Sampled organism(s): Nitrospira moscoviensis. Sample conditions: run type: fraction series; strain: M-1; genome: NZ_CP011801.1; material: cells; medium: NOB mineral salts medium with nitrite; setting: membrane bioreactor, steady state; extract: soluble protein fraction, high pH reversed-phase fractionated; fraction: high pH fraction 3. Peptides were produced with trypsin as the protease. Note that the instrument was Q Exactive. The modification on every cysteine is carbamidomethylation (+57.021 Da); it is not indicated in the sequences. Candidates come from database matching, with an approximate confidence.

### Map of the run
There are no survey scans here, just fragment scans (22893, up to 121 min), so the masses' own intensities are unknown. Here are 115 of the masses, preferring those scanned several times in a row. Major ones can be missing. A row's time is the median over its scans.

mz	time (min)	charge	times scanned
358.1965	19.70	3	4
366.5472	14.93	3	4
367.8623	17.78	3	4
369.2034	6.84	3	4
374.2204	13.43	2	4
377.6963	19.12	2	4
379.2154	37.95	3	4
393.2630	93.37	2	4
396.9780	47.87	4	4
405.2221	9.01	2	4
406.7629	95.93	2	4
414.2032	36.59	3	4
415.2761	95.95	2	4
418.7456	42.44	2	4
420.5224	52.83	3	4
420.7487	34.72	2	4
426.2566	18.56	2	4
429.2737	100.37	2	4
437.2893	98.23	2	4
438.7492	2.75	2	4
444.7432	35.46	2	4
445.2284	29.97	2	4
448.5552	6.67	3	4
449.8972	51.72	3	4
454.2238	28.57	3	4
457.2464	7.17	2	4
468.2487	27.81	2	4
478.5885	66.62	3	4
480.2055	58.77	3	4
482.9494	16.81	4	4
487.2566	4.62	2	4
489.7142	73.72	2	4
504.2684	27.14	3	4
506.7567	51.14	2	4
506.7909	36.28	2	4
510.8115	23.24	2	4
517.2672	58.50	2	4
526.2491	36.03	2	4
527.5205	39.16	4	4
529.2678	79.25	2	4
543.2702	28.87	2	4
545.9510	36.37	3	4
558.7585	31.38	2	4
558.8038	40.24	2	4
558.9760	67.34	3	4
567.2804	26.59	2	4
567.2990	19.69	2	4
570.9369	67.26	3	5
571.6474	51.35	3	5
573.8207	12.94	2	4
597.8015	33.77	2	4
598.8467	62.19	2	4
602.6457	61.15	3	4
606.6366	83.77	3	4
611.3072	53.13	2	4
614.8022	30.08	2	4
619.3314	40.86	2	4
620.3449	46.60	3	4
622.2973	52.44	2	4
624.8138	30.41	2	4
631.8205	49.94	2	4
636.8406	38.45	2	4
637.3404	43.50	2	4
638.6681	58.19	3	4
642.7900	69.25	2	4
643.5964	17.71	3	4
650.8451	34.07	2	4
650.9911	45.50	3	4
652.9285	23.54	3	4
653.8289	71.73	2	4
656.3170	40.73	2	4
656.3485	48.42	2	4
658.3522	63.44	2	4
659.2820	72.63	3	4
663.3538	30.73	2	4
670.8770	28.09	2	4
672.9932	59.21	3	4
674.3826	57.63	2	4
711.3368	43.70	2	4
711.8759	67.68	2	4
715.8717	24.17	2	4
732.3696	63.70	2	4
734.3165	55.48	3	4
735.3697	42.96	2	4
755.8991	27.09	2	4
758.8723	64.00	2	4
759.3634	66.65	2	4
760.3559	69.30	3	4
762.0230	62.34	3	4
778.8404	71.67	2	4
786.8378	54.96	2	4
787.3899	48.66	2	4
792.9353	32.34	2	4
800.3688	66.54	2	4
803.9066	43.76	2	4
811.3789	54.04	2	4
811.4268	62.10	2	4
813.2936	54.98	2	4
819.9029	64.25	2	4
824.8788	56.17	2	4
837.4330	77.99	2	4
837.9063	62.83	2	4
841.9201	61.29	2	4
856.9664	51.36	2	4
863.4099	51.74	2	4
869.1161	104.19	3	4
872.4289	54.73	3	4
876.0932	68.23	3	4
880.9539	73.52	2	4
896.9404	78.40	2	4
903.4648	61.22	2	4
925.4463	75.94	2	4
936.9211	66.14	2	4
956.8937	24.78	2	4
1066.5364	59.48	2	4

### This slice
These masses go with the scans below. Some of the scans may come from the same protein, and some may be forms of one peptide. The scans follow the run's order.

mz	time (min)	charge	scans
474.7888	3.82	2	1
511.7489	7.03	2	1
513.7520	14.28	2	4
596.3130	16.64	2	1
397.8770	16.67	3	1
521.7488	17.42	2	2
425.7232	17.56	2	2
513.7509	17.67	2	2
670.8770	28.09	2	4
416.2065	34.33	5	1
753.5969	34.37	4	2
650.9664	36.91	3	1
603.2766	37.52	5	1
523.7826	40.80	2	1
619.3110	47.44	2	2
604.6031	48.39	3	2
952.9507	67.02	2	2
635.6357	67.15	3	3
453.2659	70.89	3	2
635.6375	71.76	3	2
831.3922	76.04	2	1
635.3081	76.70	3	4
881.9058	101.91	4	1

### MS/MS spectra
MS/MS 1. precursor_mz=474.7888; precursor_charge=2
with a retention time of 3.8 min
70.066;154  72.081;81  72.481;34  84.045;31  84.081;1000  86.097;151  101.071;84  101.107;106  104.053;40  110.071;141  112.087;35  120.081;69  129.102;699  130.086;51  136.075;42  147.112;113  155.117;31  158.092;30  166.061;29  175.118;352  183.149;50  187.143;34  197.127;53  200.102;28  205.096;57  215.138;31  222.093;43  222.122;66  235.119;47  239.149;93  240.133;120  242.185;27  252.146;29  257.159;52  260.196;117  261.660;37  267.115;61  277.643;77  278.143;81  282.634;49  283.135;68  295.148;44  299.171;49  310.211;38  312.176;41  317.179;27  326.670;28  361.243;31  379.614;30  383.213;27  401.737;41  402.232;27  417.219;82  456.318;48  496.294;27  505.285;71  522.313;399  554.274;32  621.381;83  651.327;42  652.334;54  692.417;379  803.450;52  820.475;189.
Ions assigned: 175.118: y1, 312.176: y2, 522.313: y4, 261.660: y4++, 621.381: y5, 692.417: y6, 820.475: y7, 257.159: b2, 158.092: y1-NH3, 295.148: y2-NH3, 505.285: y4-NH3, 803.450: y7-NH3, 402.232: y7-NH3++, 239.149: b2-H2O, 240.133: b2-NH3, 101.107: a1, 197.127: internal VP, 200.102: internal QA, 299.171: internal QAV, 310.211: internal VPL, 70.066: imm. P, 72.081: imm. V, 84.045: imm. Q-NH3, 84.081: imm. K-NH3, 86.097: imm. L/I, 101.071: imm. Q, 110.071: imm. H, 112.087: imm. R-NH3
Leading candidate: KQAVPLHR
Reliability: 99%
Lower-ranked matches: none in contention

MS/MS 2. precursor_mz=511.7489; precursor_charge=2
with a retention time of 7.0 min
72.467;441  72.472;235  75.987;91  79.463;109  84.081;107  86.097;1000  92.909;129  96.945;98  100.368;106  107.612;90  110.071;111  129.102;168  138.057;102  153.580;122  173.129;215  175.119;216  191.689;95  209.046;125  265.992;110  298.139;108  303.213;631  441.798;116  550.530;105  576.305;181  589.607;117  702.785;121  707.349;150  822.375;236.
Ions assigned: 175.119: y1, 303.213: y2, 576.305: y5, 707.349: y6, 822.375: y7, 298.139: b3-H2O, 173.129: a2, 84.081: imm. K-NH3, 86.097: imm. L/I
Leading candidate: LSDMTGDKR
Reliability: 99%
Lower-ranked matches: none in contention

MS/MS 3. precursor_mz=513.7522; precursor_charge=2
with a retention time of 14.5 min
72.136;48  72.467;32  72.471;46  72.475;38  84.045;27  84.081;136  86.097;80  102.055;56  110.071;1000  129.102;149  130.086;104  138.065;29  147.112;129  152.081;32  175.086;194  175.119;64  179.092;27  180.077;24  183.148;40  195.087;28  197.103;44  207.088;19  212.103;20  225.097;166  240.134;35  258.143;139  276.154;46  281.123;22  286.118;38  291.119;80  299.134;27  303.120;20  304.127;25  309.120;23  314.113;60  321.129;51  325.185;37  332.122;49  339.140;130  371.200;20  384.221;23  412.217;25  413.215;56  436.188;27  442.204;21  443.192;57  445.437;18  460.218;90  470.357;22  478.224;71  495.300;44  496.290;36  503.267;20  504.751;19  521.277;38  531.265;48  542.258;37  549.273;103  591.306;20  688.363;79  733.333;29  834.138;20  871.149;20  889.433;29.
Ions assigned: 147.112: y1, 276.154: y2, 478.224: y3, 591.306: y4, 688.363: y5, 889.433: y7, 225.097: b2, 339.140: b3, 436.188: b4, 549.273: b5, 129.102: y1-H2O, 130.086: y1-NH3, 258.143: y2-H2O, 460.218: y3-H2O, 207.088: b2-H2O, 321.129: b3-H2O, 531.265: b5-H2O, 733.333: b6-H2O, 197.103: a2, 521.277: a5, 504.751: precursor-H2O++, 212.103: internal NP, 281.123: internal SNP-H2O, 299.134: internal SNP, 304.127: internal W(ox)E-CO, 314.113: internal W(ox)E-H2O, 325.185: internal NPL, 332.122: internal W(ox)E, 412.217: internal SNPL, 413.215: internal PLW(ox), 542.258: internal PLW(ox)E, 84.045: imm. E-H2O, 84.081: imm. K-NH3, 86.097: imm. L/I, 102.055: imm. E, 110.071: imm. H
Leading candidate: HSNPLW(ox)EK
Reliability: 90%
Lower-ranked matches: none in contention

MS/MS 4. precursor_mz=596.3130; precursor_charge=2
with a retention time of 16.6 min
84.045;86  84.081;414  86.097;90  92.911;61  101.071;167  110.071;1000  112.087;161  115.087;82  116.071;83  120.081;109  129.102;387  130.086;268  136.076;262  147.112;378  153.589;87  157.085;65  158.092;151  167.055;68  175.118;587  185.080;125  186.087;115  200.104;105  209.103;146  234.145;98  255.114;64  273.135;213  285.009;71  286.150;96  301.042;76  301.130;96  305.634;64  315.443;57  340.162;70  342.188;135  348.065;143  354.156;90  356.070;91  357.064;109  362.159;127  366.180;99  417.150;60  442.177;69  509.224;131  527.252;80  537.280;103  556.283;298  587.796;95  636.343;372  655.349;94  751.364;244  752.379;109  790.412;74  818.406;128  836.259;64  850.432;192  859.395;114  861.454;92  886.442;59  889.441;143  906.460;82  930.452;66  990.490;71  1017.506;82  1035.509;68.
Ions assigned: 175.118: y1, 537.280: y4, 636.343: y5, 751.364: y6, 850.432: y7, 186.087: b2, 342.188: b3, 556.283: b5, 655.349: b6, 818.406: b7, 889.441: b8, 1017.506: b9, 286.150: y2-NH3, 158.092: a2, 790.412: a7, 861.454: a8, 587.796: precursor-NH3++, 84.045: imm. Q-NH3, 101.071: imm. Q, 112.087: imm. R-NH3, 136.076: imm. Y
Leading candidate: ANRVDVYAQR
Reliability: 99%
Lower-ranked matches: none in contention

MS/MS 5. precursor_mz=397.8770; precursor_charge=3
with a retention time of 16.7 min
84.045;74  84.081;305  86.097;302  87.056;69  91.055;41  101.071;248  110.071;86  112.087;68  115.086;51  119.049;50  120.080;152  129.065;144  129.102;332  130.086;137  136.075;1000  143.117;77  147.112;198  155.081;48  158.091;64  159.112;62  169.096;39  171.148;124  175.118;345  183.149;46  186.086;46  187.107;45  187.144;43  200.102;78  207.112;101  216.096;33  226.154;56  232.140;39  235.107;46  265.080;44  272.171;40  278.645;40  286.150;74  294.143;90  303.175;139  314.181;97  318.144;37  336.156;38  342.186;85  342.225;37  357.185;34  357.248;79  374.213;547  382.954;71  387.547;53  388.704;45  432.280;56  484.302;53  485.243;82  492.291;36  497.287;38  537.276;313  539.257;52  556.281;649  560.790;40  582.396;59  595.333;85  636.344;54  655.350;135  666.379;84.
Same neutral mass as scan 4, in a different charge state and at about the same time. Recurring here: that scan's b2, b3, b5, b6, y1, y4 and y5.
Ions assigned: 175.118: y1, 303.175: y2, 374.213: y3, 537.276: y4, 636.344: y5, 560.790: y9++, 186.086: b2, 342.186: b3, 556.281: b5, 278.645: b5++, 655.350: b6, 286.150: y2-NH3, 357.185: y3-NH3, 539.257: b5-NH3, 158.091: a2, 200.102: internal AQ, 207.112: internal YA-CO, 235.107: internal YA, 485.243: internal NRVD, 84.045: imm. Q-NH3, 87.056: imm. N, 101.071: imm. Q, 112.087: imm. R-NH3, 136.075: imm. Y
Leading candidate: ANRVDVYAQR
Reliability: 99%
Lower-ranked matches: none in contention

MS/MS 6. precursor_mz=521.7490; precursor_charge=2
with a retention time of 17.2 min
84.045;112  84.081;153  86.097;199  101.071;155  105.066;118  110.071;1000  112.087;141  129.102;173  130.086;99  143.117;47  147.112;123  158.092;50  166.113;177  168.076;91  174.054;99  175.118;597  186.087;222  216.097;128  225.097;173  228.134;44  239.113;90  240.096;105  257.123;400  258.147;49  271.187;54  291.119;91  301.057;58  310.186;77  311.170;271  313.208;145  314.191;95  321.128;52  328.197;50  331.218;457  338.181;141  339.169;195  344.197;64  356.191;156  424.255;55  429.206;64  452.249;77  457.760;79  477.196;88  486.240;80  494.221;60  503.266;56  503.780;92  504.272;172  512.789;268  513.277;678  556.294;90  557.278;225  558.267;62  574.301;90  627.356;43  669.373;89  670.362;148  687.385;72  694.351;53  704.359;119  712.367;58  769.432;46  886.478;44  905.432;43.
Against scan 3, the neutral mass is about 15.99 Da heavier. Shared peaks include that scan's b2 and y1. Moved by the same mass: scan 3's y3 to 494.221, y5 to 704.359, y7 to 905.432.
Ions assigned: 147.112: y1, 494.221: y3, 704.359: y5, 905.432: y7, 225.097: b2, 129.102: y1-H2O, 130.086: y1-NH3, 477.196: y3-NH3, 321.128: b3-H2O, 84.045: imm. E-H2O, 84.081: imm. K-NH3, 86.097: imm. L/I, 110.071: imm. H
Leading candidate: HSNPLW(diox)EK
Reliability: 75%
Lower-ranked matches: none in contention

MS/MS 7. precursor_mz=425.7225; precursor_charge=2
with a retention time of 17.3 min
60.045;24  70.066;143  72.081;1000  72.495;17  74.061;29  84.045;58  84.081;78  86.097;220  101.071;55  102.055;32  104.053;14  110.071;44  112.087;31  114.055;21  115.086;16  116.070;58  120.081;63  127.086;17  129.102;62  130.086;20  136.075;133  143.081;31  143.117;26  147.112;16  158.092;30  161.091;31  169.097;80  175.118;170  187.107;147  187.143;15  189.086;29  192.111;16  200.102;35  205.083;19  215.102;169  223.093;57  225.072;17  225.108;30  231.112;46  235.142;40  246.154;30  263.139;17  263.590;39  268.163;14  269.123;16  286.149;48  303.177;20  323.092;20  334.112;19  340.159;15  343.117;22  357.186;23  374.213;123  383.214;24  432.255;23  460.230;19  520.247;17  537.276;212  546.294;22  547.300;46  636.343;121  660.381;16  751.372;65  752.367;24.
Compared with scan 5, this peptide measures about 341.18 Da lighter. The peaks in common include scan 5's y1, y2, y3, y4 and y5. Moved by the same mass: that scan's b5 to 215.102 (b2 here).
Ions assigned: 175.118: y1, 303.177: y2, 374.213: y3, 537.276: y4, 636.343: y5, 751.372: y6, 215.102: b2, 158.092: y1-NH3, 286.149: y2-NH3, 357.186: y3-NH3, 520.247: y4-NH3, 187.107: a2, 200.102: internal AQ, 235.142: internal VY-CO, 263.139: internal VY, 72.081: imm. V, 84.045: imm. Q-NH3, 101.071: imm. Q, 112.087: imm. R-NH3, 136.075: imm. Y
Leading candidate: VDVYAQR
Reliability: 99%
Lower-ranked matches: none in contention

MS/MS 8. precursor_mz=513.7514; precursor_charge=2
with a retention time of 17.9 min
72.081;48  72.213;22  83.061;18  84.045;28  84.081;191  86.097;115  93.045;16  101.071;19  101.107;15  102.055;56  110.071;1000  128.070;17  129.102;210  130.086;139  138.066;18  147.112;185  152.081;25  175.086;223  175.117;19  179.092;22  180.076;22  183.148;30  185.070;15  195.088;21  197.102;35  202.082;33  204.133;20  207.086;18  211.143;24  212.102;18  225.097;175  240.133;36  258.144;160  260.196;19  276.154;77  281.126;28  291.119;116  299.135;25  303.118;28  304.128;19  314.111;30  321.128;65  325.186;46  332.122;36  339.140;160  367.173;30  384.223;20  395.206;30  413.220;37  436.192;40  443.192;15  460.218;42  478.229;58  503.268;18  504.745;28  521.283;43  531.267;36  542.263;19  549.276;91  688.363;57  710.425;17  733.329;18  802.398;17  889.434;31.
The same precursor as scan 3, but 3 min later. Recurring here: scan 3's b3, b4, b5, y1, y2, y3, y5 and y7.
Ions assigned: 147.112: y1, 276.154: y2, 478.229: y3, 688.363: y5, 802.398: y6, 889.434: y7, 225.097: b2, 339.140: b3, 436.192: b4, 549.276: b5, 129.102: y1-H2O, 130.086: y1-NH3, 258.144: y2-H2O, 460.218: y3-H2O, 207.086: b2-H2O, 321.128: b3-H2O, 531.267: b5-H2O, 367.173: b6-H2O++, 197.102: a2, 521.283: a5, 504.745: precursor-H2O++, 183.148: internal PL-CO, 202.082: internal SN, 211.143: internal PL, 212.102: internal NP, 299.135: internal SNP, 304.128: internal W(ox)E-CO, 314.111: internal W(ox)E-H2O, 325.186: internal NPL, 332.122: internal W(ox)E, 542.263: internal PLW(ox)E, 84.045: imm. E-H2O, 84.081: imm. K-NH3, 86.097: imm. L/I, 101.107: imm. K, 102.055: imm. E, 110.071: imm. H
Leading candidate: HSNPLW(ox)EK
Reliability: 90%
Lower-ranked matches: none in contention

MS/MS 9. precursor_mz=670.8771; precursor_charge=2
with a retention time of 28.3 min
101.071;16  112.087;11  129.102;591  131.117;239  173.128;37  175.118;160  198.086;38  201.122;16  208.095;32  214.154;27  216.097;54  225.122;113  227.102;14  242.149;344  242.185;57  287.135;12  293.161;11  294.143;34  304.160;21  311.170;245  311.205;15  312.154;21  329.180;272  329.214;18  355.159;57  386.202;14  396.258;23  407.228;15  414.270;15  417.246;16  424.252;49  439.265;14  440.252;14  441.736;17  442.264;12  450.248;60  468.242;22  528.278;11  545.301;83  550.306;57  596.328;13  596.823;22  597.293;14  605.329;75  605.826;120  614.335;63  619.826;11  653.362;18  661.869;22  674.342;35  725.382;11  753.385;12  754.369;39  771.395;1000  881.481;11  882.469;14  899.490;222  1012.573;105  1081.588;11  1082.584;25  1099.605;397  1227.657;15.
Ions assigned: 175.118: y1, 304.160: y2, 417.246: y3, 545.301: y4, 674.342: y5, 771.395: y6, 386.202: y6++, 899.490: y7, 450.248: y7++, 1012.573: y8, 1099.605: y9, 550.306: y9++, 1227.657: y10, 614.335: y10++, 242.149: b2, 329.180: b3, 442.264: b4, 287.135: y2-NH3, 528.278: y4-NH3, 753.385: y6-H2O, 754.369: y6-NH3, 881.481: y7-H2O, 882.469: y7-NH3, 441.736: y7-NH3++, 1081.588: y9-H2O, 1082.584: y9-NH3, 605.329: y10-H2O++, 605.826: y10-NH3++, 225.122: b2-NH3, 311.170: b3-H2O, 312.154: b3-NH3, 424.252: b4-H2O, 214.154: a2, 414.270: a4, 661.869: precursor-H2O++, 173.128: internal SL-CO, 198.086: internal QS-H2O, 201.122: internal SL, 216.097: internal QS, 227.102: internal PE, 242.185: internal LK, 311.205: internal SLK-H2O, 329.214: internal SLK, 355.159: internal PEQ, 468.242: internal PEQI, 101.071: imm. Q, 112.087: imm. R-NH3
Leading candidate: IQSLKPEQIER
Reliability: 99%
Lower-ranked matches: none in contention

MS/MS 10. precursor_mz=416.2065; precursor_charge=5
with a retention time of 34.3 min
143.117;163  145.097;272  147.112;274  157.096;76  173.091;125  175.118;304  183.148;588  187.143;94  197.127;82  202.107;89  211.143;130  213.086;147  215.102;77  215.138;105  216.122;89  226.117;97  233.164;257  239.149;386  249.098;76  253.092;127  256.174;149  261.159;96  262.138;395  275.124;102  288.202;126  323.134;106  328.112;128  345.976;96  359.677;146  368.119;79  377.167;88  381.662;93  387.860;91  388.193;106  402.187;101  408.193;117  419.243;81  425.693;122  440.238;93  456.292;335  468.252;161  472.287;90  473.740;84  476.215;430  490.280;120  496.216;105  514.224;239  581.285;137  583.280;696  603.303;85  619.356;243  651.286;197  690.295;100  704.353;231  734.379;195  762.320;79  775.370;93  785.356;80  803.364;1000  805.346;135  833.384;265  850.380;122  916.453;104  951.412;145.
Ions assigned: 147.112: y1, 262.138: y2, 377.167: y3, 514.224: y4, 651.286: y5, 850.380: y7, 425.693: y7++, 951.412: y8, 476.215: y8++, 581.285: y10++, 387.860: y10+++, 256.174: b2, 468.252: b4, 583.280: b5, 803.364: b7, 402.187: b7++, 916.453: b8, 496.216: y4-H2O, 762.320: y6-NH3, 381.662: y6-NH3++, 239.149: b2-NH3, 226.117: b4-NH3++, 785.356: b7-H2O, 775.370: a7, 145.097: internal TA-CO, 173.091: internal TA, 183.148: internal IP-CO, 187.143: internal IT-CO, 197.127: internal IT-H2O, 211.143: internal IP, 213.086: internal PD, 215.138: internal IT, 253.092: internal HD, 275.124: internal HH, 328.112: internal PDD, 368.119: internal HDD, 388.193: y10+++ M+1
Leading candidate: VRPDDYGIPITAQHHDDK
Reliability: 99%
Lower-ranked matches: none in contention

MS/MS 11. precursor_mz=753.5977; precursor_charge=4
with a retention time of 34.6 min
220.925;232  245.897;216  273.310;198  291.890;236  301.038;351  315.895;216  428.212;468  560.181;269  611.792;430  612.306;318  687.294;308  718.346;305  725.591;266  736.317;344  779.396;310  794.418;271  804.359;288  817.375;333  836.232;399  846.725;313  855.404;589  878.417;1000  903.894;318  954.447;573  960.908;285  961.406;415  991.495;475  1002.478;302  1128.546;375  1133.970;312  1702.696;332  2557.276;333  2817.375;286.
Ions assigned: 718.346: y6, 855.404: y7, 428.212: y7++, 1002.478: y8, 903.894: y15++, 960.908: y16++, 846.725: y22+++, 961.406: y16++ M+1
Leading candidate: DSGTIKPAAIHNGEGTCHYFHQTENAR
Reliability: 60%
Lower-ranked matches: none in contention

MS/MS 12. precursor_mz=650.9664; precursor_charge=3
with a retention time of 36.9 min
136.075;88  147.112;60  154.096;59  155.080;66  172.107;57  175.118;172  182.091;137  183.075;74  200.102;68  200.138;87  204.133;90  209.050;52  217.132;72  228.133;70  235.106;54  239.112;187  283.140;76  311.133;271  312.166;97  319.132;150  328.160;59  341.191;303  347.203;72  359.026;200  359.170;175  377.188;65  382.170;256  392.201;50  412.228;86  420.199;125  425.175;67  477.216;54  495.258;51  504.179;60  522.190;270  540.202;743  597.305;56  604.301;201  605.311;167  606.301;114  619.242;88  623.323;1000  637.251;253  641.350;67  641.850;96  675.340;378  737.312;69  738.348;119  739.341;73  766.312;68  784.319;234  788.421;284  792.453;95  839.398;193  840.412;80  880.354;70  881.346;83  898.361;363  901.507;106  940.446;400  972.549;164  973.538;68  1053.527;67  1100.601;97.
Ions assigned: 147.112: y1, 204.133: y2, 341.191: y3, 412.228: y4, 623.323: y6, 312.166: y6++, 738.348: y7, 839.398: y8, 420.199: y8++, 940.446: y9, 1053.527: y10, 239.112: b2, 425.175: b4, 540.202: b5, 637.251: b6, 319.132: b6++, 784.319: b7, 898.361: b8, 606.301: y6-NH3, 522.190: b5-H2O, 619.242: b6-H2O, 766.312: b7-H2O, 880.354: b8-H2O, 881.346: b8-NH3, 200.138: internal NI-CO, 228.133: internal NI, 283.140: internal PNA, 359.170: internal PFN, 477.216: internal PNAHG
Leading candidate: HTGEDPFNITTDPNAHGK
Reliability: 99%
Lower-ranked matches: none in contention

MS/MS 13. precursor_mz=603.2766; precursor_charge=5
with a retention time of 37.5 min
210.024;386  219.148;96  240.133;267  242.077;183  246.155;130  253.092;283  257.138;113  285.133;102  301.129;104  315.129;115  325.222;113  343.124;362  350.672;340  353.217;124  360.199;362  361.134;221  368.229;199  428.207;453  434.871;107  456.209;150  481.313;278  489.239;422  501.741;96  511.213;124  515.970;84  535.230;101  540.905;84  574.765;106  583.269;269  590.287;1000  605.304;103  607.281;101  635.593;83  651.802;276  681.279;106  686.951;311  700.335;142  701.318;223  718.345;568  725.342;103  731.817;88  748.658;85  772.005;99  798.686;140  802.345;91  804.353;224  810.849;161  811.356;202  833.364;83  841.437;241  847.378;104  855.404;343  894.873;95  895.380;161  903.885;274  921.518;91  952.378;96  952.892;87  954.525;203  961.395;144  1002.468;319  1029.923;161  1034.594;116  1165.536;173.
Ions assigned: 246.155: y2, 360.199: y3, 489.239: y4, 590.287: y5, 718.345: y6, 855.404: y7, 428.207: y7++, 1002.468: y8, 501.741: y8++, 1165.536: y9, 583.269: y9++, 651.802: y10++, 434.871: y10+++, 731.817: y11++, 810.849: y13++, 540.905: y13+++, 903.885: y15++, 961.395: y16++, 1029.923: y17++, 686.951: y17+++, 772.005: y20+++, 804.353: y21+++, 361.134: b4, 841.437: b9, 954.525: b10, 725.342: b15++, 700.335: y6-H2O, 701.318: y6-NH3, 350.672: y6-H2O++, 574.765: y9-NH3++, 802.345: y13-NH3++, 894.873: y15-H2O++, 952.378: y16-H2O++, 952.892: y16-NH3++, 242.077: b3-H2O, 343.124: b4-H2O, 456.209: b5-H2O, 847.378: b17-NH3++, 240.133: internal PAA, 253.092: internal HN(deam), 257.138: internal FH-CO, 285.133: internal FH, 301.129: internal HY, 315.129: internal ENA, 353.217: internal PAAI, 368.229: internal KPAA, 605.304: internal PAAIHN(deam), 811.356: y13++ M+1, 895.380: y15-H2O++ M+1
Leading candidate: DSGTIKPAAIHN(deam)GEGTCHYFHQTENAR
Reliability: 98%
Lower-ranked matches: none in contention

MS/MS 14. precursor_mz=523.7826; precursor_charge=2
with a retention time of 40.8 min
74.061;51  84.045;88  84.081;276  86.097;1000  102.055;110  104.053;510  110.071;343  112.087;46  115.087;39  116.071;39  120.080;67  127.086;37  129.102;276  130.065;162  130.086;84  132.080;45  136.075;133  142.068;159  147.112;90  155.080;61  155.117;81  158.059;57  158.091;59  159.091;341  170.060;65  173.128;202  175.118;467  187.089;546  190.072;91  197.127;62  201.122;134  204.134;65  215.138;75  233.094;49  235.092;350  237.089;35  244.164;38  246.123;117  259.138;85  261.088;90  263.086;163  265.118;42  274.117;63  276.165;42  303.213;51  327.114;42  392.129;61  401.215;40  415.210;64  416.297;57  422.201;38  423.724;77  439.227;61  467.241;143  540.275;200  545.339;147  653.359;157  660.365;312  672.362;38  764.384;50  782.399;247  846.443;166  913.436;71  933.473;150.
Ions assigned: 175.118: y1, 303.213: y2, 416.297: y3, 545.339: y4, 660.365: y5, 846.443: y6, 423.724: y6++, 933.473: y7, 467.241: y7++, 201.122: b2, 158.091: y1-NH3, 415.210: y6-NH3++, 173.128: a2, 84.045: imm. E-H2O, 84.081: imm. K-NH3, 86.097: imm. L/I, 102.055: imm. E, 112.087: imm. R-NH3, 159.091: imm. W
Leading candidate: LSWDEIKR
Reliability: 99%
Lower-ranked matches: none in contention
Probably mixed in: MMEITYTR, charge 2, m/z 522.74; its peaks: 263.086: b2, 276.165: y2, 392.129: b3, 439.227: y3, 540.275: y4, 653.359: y5, 782.399: y6, 913.436: y7

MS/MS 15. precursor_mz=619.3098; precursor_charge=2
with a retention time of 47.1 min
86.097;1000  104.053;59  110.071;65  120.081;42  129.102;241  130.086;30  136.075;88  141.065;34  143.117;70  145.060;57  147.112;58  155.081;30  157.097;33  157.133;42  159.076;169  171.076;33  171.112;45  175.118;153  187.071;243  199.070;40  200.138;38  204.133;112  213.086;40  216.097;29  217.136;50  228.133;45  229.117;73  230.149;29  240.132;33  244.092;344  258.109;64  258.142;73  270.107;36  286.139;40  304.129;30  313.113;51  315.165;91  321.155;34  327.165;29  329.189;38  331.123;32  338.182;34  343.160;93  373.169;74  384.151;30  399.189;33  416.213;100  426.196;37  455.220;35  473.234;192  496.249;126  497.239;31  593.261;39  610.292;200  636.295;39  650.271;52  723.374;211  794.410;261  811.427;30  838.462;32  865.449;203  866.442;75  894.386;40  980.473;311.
Ions assigned: 175.118: y1, 338.182: y2, 496.249: y4, 610.292: y5, 723.374: y6, 794.410: y7, 865.449: y8, 980.473: y9, 145.060: b2, 258.142: b3, 373.169: b4, 321.155: y2-NH3, 593.261: y5-NH3, 240.132: b3-H2O, 426.196: b5-H2O, 497.239: b6-H2O, 230.149: a3, 141.065: internal GT-H2O, 143.117: internal GI-CO, 159.076: internal GT, 171.112: internal GI, 187.071: internal DA, 200.138: internal LN-CO, 228.133: internal LN, 229.117: internal ID, 258.109: internal DAA, 286.139: internal GID, 86.097: imm. L/I, 136.075: imm. Y
Leading candidate: SGIDAALNGTYR
Reliability: 99%
Lower-ranked matches: none in contention

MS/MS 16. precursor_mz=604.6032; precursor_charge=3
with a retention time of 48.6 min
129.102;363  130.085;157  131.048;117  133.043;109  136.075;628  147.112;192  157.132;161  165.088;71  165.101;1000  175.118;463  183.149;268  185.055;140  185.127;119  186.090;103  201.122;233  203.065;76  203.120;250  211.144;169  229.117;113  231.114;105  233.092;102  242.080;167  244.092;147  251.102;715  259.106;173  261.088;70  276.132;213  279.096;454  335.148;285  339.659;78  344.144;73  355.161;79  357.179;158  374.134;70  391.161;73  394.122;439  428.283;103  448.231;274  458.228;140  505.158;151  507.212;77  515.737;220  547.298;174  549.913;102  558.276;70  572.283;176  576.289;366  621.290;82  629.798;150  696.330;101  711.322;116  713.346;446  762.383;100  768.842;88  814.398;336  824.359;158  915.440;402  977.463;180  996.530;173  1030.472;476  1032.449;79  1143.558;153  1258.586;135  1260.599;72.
Ions assigned: 175.118: y1, 335.148: y2, 448.231: y3, 576.289: y4, 713.346: y5, 357.179: y5++, 814.398: y6, 915.440: y7, 458.228: y7++, 1030.472: y8, 515.737: y8++, 1143.558: y9, 572.283: y9++, 1258.586: y10, 629.798: y10++, 711.322: y11++, 768.842: y12++, 276.132: b2, 391.161: b3, 696.330: y5-NH3, 621.290: y10-NH3++, 824.359: y13-NH3++, 259.106: b2-NH3, 374.134: b3-NH3, 201.122: internal DL-CO, 229.117: internal DL, 244.092: internal QD, 251.102: internal DY-CO, 279.096: internal DY, 344.144: internal DLD, 394.122: internal DYD, 133.043: imm. C(cam), 136.075: imm. Y
Leading candidate: FQDYDLDTTHQICR
Reliability: 99%
Lower-ranked matches: none in contention

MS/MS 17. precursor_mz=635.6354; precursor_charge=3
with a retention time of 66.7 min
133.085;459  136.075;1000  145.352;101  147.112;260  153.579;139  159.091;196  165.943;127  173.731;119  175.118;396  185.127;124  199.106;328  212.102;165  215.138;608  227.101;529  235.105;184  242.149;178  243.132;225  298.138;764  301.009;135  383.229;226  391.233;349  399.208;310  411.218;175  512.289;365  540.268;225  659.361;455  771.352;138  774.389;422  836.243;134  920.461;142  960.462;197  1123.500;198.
Ions assigned: 175.118: y1, 399.208: y3, 512.289: y4, 659.361: y5, 774.389: y6, 960.462: y8, 1123.500: y9, 243.132: b2, 540.268: b5, 215.138: a2, 185.127: internal AI, 199.106: internal EP-CO, 227.101: internal EP, 298.138: internal PEA, 136.075: imm. Y
Leading candidate: IEPEAIEYGEN(deam)FISHR
Reliability: 99%
Lower-ranked matches: none in contention

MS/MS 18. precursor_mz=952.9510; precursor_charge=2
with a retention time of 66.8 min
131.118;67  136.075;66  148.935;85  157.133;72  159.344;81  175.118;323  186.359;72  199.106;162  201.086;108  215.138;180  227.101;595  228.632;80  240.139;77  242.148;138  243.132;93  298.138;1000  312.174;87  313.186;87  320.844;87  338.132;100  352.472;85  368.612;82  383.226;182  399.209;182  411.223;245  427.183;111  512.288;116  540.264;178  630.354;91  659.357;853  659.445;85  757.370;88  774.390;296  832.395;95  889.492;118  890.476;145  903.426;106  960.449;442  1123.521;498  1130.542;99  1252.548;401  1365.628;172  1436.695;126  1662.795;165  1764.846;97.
Same neutral mass as scan 17, at another charge and at about the same time. Shared peaks include that scan's b5, y1, y3, y4, y5, y6, y8 and y9.
Ions assigned: 175.118: y1, 312.174: y2, 399.209: y3, 512.288: y4, 659.357: y5, 774.390: y6, 903.426: y7, 960.449: y8, 1123.521: y9, 1252.548: y10, 1365.628: y11, 1436.695: y12, 1662.795: y14, 243.132: b2, 540.264: b5, 757.370: y6-NH3, 215.138: a2, 199.106: internal EP-CO, 201.086: internal EA, 227.101: internal EP, 298.138: internal PEA, 411.223: internal PEAI, 427.183: internal EPEA, 136.075: imm. Y
Leading candidate: IEPEAIEYGEN(deam)FISHR
Reliability: 99%
Lower-ranked matches: none in contention

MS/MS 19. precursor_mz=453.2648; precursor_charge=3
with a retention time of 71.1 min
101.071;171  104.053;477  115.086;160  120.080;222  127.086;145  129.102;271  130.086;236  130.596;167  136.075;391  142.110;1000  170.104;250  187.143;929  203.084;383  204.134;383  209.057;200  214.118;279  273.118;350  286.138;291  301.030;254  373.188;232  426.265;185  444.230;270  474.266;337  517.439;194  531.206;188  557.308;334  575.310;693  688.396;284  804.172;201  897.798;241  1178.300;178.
Ions assigned: 204.134: y2, 474.266: y5, 575.310: y6, 688.396: y7, 214.118: b3, 444.230: b5, 557.308: b6, 129.102: y1-H2O, 130.086: y1-NH3, 115.086: a2, 273.118: internal TGN, 373.188: internal AAMV, 104.053: imm. M
Leading candidate: AAAMVLIITGNVGK
Reliability: 99%
Lower-ranked matches: none in contention

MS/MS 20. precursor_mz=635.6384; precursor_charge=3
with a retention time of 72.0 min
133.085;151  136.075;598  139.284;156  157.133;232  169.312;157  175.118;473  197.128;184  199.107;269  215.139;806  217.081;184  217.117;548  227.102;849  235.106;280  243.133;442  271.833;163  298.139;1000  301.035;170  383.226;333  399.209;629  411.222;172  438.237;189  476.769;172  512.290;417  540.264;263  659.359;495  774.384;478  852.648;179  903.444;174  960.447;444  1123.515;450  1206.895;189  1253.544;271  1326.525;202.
The same neutral mass as scan 18, in a different charge state, but 5 min later. Recurring here: scan 18's b5, y1, y3, y4, y5, y6, y8 and y9.
Ions assigned: 175.118: y1, 399.209: y3, 512.290: y4, 659.359: y5, 774.384: y6, 960.447: y8, 1123.515: y9, 243.133: b2, 540.264: b5, 215.139: a2, 199.107: internal EP-CO, 227.102: internal EP, 298.139: internal PEA, 411.222: internal PEAI, 136.075: imm. Y
Leading candidate: IEPEAIEYGEN(deam)FISHR
Reliability: 99%
Lower-ranked matches: none in contention

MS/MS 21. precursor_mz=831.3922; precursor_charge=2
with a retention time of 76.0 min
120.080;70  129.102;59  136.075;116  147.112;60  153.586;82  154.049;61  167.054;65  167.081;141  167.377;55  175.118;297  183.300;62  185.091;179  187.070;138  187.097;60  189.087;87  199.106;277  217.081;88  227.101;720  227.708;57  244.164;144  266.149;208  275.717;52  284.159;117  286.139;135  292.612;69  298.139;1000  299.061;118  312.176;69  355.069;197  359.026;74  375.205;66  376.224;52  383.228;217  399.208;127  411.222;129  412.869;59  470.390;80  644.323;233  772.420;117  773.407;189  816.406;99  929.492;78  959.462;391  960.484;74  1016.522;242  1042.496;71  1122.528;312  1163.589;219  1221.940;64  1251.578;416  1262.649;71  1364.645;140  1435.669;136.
Compared with scan 18, the neutral mass is about 243.12 Da lighter. The peaks in common include scan 18's y1, y2 and y3. Moved by the same mass: scan 18's y11 to 1122.528 (y9 here).
Ions assigned: 175.118: y1, 312.176: y2, 399.208: y3, 773.407: y6, 959.462: y8, 1122.528: y9, 1251.578: y10, 1364.645: y11, 227.101: b2, 298.139: b3, 411.222: b4, 199.106: a2, 383.228: a4, 187.070: internal GE, 120.080: imm. F, 136.075: imm. Y
Leading candidate: PEAIEYGENFISHR
Reliability: 99%
Lower-ranked matches: none in contention

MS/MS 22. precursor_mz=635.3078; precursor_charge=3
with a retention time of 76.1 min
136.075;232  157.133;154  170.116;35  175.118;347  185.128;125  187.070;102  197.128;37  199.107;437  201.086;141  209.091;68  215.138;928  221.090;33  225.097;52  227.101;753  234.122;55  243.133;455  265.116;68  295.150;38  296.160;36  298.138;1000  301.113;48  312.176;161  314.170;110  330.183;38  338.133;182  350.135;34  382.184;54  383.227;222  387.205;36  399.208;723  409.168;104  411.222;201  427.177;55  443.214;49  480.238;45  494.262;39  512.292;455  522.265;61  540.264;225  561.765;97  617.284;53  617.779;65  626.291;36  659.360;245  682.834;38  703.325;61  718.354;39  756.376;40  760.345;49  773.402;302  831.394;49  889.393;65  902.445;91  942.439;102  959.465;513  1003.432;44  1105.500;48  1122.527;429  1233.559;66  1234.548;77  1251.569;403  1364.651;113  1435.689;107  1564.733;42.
Against scan 17, the neutral mass is about 0.98 Da lighter. Shared peaks include that scan's b2, b5, y1, y3, y4 and y5. Moved by the same mass: scan 17's y6 to 773.402, y8 to 959.465, y9 to 1122.527.
Ions assigned: 175.118: y1, 312.176: y2, 399.208: y3, 512.292: y4, 659.360: y5, 330.183: y5++, 773.402: y6, 387.205: y6++, 902.445: y7, 959.465: y8, 480.238: y8++, 1122.527: y9, 561.765: y9++, 1251.569: y10, 626.291: y10++, 1364.651: y11, 682.834: y11++, 1435.689: y12, 718.354: y12++, 1564.733: y13, 831.394: y14++, 243.133: b2, 540.264: b5, 295.150: y2-NH3, 382.184: y3-NH3, 756.376: y6-NH3, 443.214: y7-NH3++, 942.439: y8-NH3, 1105.500: y9-NH3, 1233.559: y10-H2O, 1234.548: y10-NH3, 617.284: y10-H2O++, 617.779: y10-NH3++, 215.138: a2, 157.133: internal AI-CO, 185.128: internal AI, 187.070: internal GE, 199.107: internal EP-CO, 201.086: internal EA, 209.091: internal EP-H2O, 221.090: internal YG, 225.097: internal SH, 227.101: internal EP, 296.160: internal EAI-H2O, 298.138: internal PEA, 301.113: internal GEN, 314.170: internal EAI, 350.135: internal EYG, 411.222: internal PEAI, 703.325: internal PEAIEY, 136.075: imm. Y
Leading candidate: IEPEAIEYGENFISHR
Reliability: 99%
Lower-ranked matches: none in contention

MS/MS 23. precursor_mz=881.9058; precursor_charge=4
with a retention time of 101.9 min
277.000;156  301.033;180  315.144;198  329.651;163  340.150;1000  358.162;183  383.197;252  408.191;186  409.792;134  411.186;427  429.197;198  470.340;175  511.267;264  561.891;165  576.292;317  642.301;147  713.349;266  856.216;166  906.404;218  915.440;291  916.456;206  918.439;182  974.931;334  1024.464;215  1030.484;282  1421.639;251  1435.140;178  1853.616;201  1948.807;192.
Compared with scan 16, the neutral mass is about 1712.81 Da heavier. The peaks in common include that scan's y4, y5 and y7.
Ions assigned: 576.292: y4, 713.349: y5, 915.440: y7, 1421.639: y11, 906.404: y14++, 974.931: y15++, 1024.464: y16++, 358.162: b3, 429.197: b4, 340.150: b3-H2O, 411.186: b4-H2O, 315.144: internal WQ, 408.191: internal MYL, 511.267: internal PVWQ, 642.301: internal PVWQM
Leading candidate: EIDAMPVWQMYLVHFQDYDLDTTHQICR
Reliability: 90%
Lower-ranked matches: none in contention

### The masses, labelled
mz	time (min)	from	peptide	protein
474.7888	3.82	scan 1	KQAVPLHR	Putative Nitrite oxidoreductase, alpha subunit (A0A0K2GJY5)
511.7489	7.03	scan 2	LSDMTGDKR	Putative Nitrite oxidoreductase, alpha subunit (A0A0K2GJY5)
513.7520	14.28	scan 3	HSNPLW(ox)EK	Putative Nitrite oxidoreductase, alpha subunit (A0A0K2GJY5)
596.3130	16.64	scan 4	ANRVDVYAQR	Putative Nitrite oxidoreductase, alpha subunit (A0A0K2GJY5)
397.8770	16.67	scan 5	ANRVDVYAQR	Putative Nitrite oxidoreductase, alpha subunit (A0A0K2GJY5)
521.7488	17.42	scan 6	HSNPLW(diox)EK (uncertain)	Putative Nitrite oxidoreductase, alpha subunit (A0A0K2GJY5), if the peptide is right
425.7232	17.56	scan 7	VDVYAQR	Putative Nitrite oxidoreductase, alpha subunit (A0A0K2GJY5)
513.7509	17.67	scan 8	HSNPLW(ox)EK	Putative Nitrite oxidoreductase, alpha subunit (A0A0K2GJY5)
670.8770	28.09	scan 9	IQSLKPEQIER	Putative Nitrite oxidoreductase, alpha subunit (A0A0K2GJY5)
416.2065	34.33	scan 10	VRPDDYGIPITAQHHDDK	Putative Nitrite oxidoreductase, alpha subunit (A0A0K2GJY5)
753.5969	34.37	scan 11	DSGTIKPAAIHNGEGTCHYFHQTENAR (uncertain)	Putative Nitrite oxidoreductase, alpha subunit (A0A0K2GJY5), if the peptide is right
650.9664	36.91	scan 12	HTGEDPFNITTDPNAHGK	Putative Nitrite oxidoreductase, alpha subunit (A0A0K2GJY5)
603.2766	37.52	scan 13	DSGTIKPAAIHN(deam)GEGTCHYFHQTENAR	Putative Nitrite oxidoreductase, alpha subunit (A0A0K2GJY5)
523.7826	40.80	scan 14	LSWDEIKR	Putative Nitrite oxidoreductase, alpha subunit (A0A0K2GJY5)
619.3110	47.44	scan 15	SGIDAALNGTYR	Putative Nitrite oxidoreductase, alpha subunit (A0A0K2GJY5)
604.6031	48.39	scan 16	FQDYDLDTTHQICR	Putative Nitrite oxidoreductase, alpha subunit (A0A0K2GJY5)
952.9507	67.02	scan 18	IEPEAIEYGEN(deam)FISHR	Putative Nitrite oxidoreductase, alpha subunit (A0A0K2GJY5)
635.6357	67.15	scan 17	IEPEAIEYGEN(deam)FISHR	Putative Nitrite oxidoreductase, alpha subunit (A0A0K2GJY5)
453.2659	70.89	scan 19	AAAMVLIITGNVGK	Putative Nitrite oxidoreductase, alpha subunit (A0A0K2GJY5)
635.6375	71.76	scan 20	IEPEAIEYGEN(deam)FISHR	Putative Nitrite oxidoreductase, alpha subunit (A0A0K2GJY5)
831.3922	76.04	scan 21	PEAIEYGENFISHR	Putative Nitrite oxidoreductase, alpha subunit (A0A0K2GJY5)
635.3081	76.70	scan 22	IEPEAIEYGENFISHR	Putative Nitrite oxidoreductase, alpha subunit (A0A0K2GJY5)
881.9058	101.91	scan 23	EIDAMPVWQMYLVHFQDYDLDTTHQICR	Putative Nitrite oxidoreductase, alpha subunit (A0A0K2GJY5)

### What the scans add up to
- Scans 1, 2, 3, 4, 5, 7, 8, 9, 10, 12, 13, 14, 15, 16, 17, 18, 19, 20, 21, 22 and 23: 16 peptides of Putative Nitrite oxidoreductase, alpha subunit (NITMOv2_4538, A0A0K2GJY5). These scans cover residues 418-428, 440-447, 457-468, 476-503, 515-555, 585-602, 745-753, 763-772, 829-844, 864-881 and 888-903 of its 1145 residues. Scans 6 and 11 may belong here too.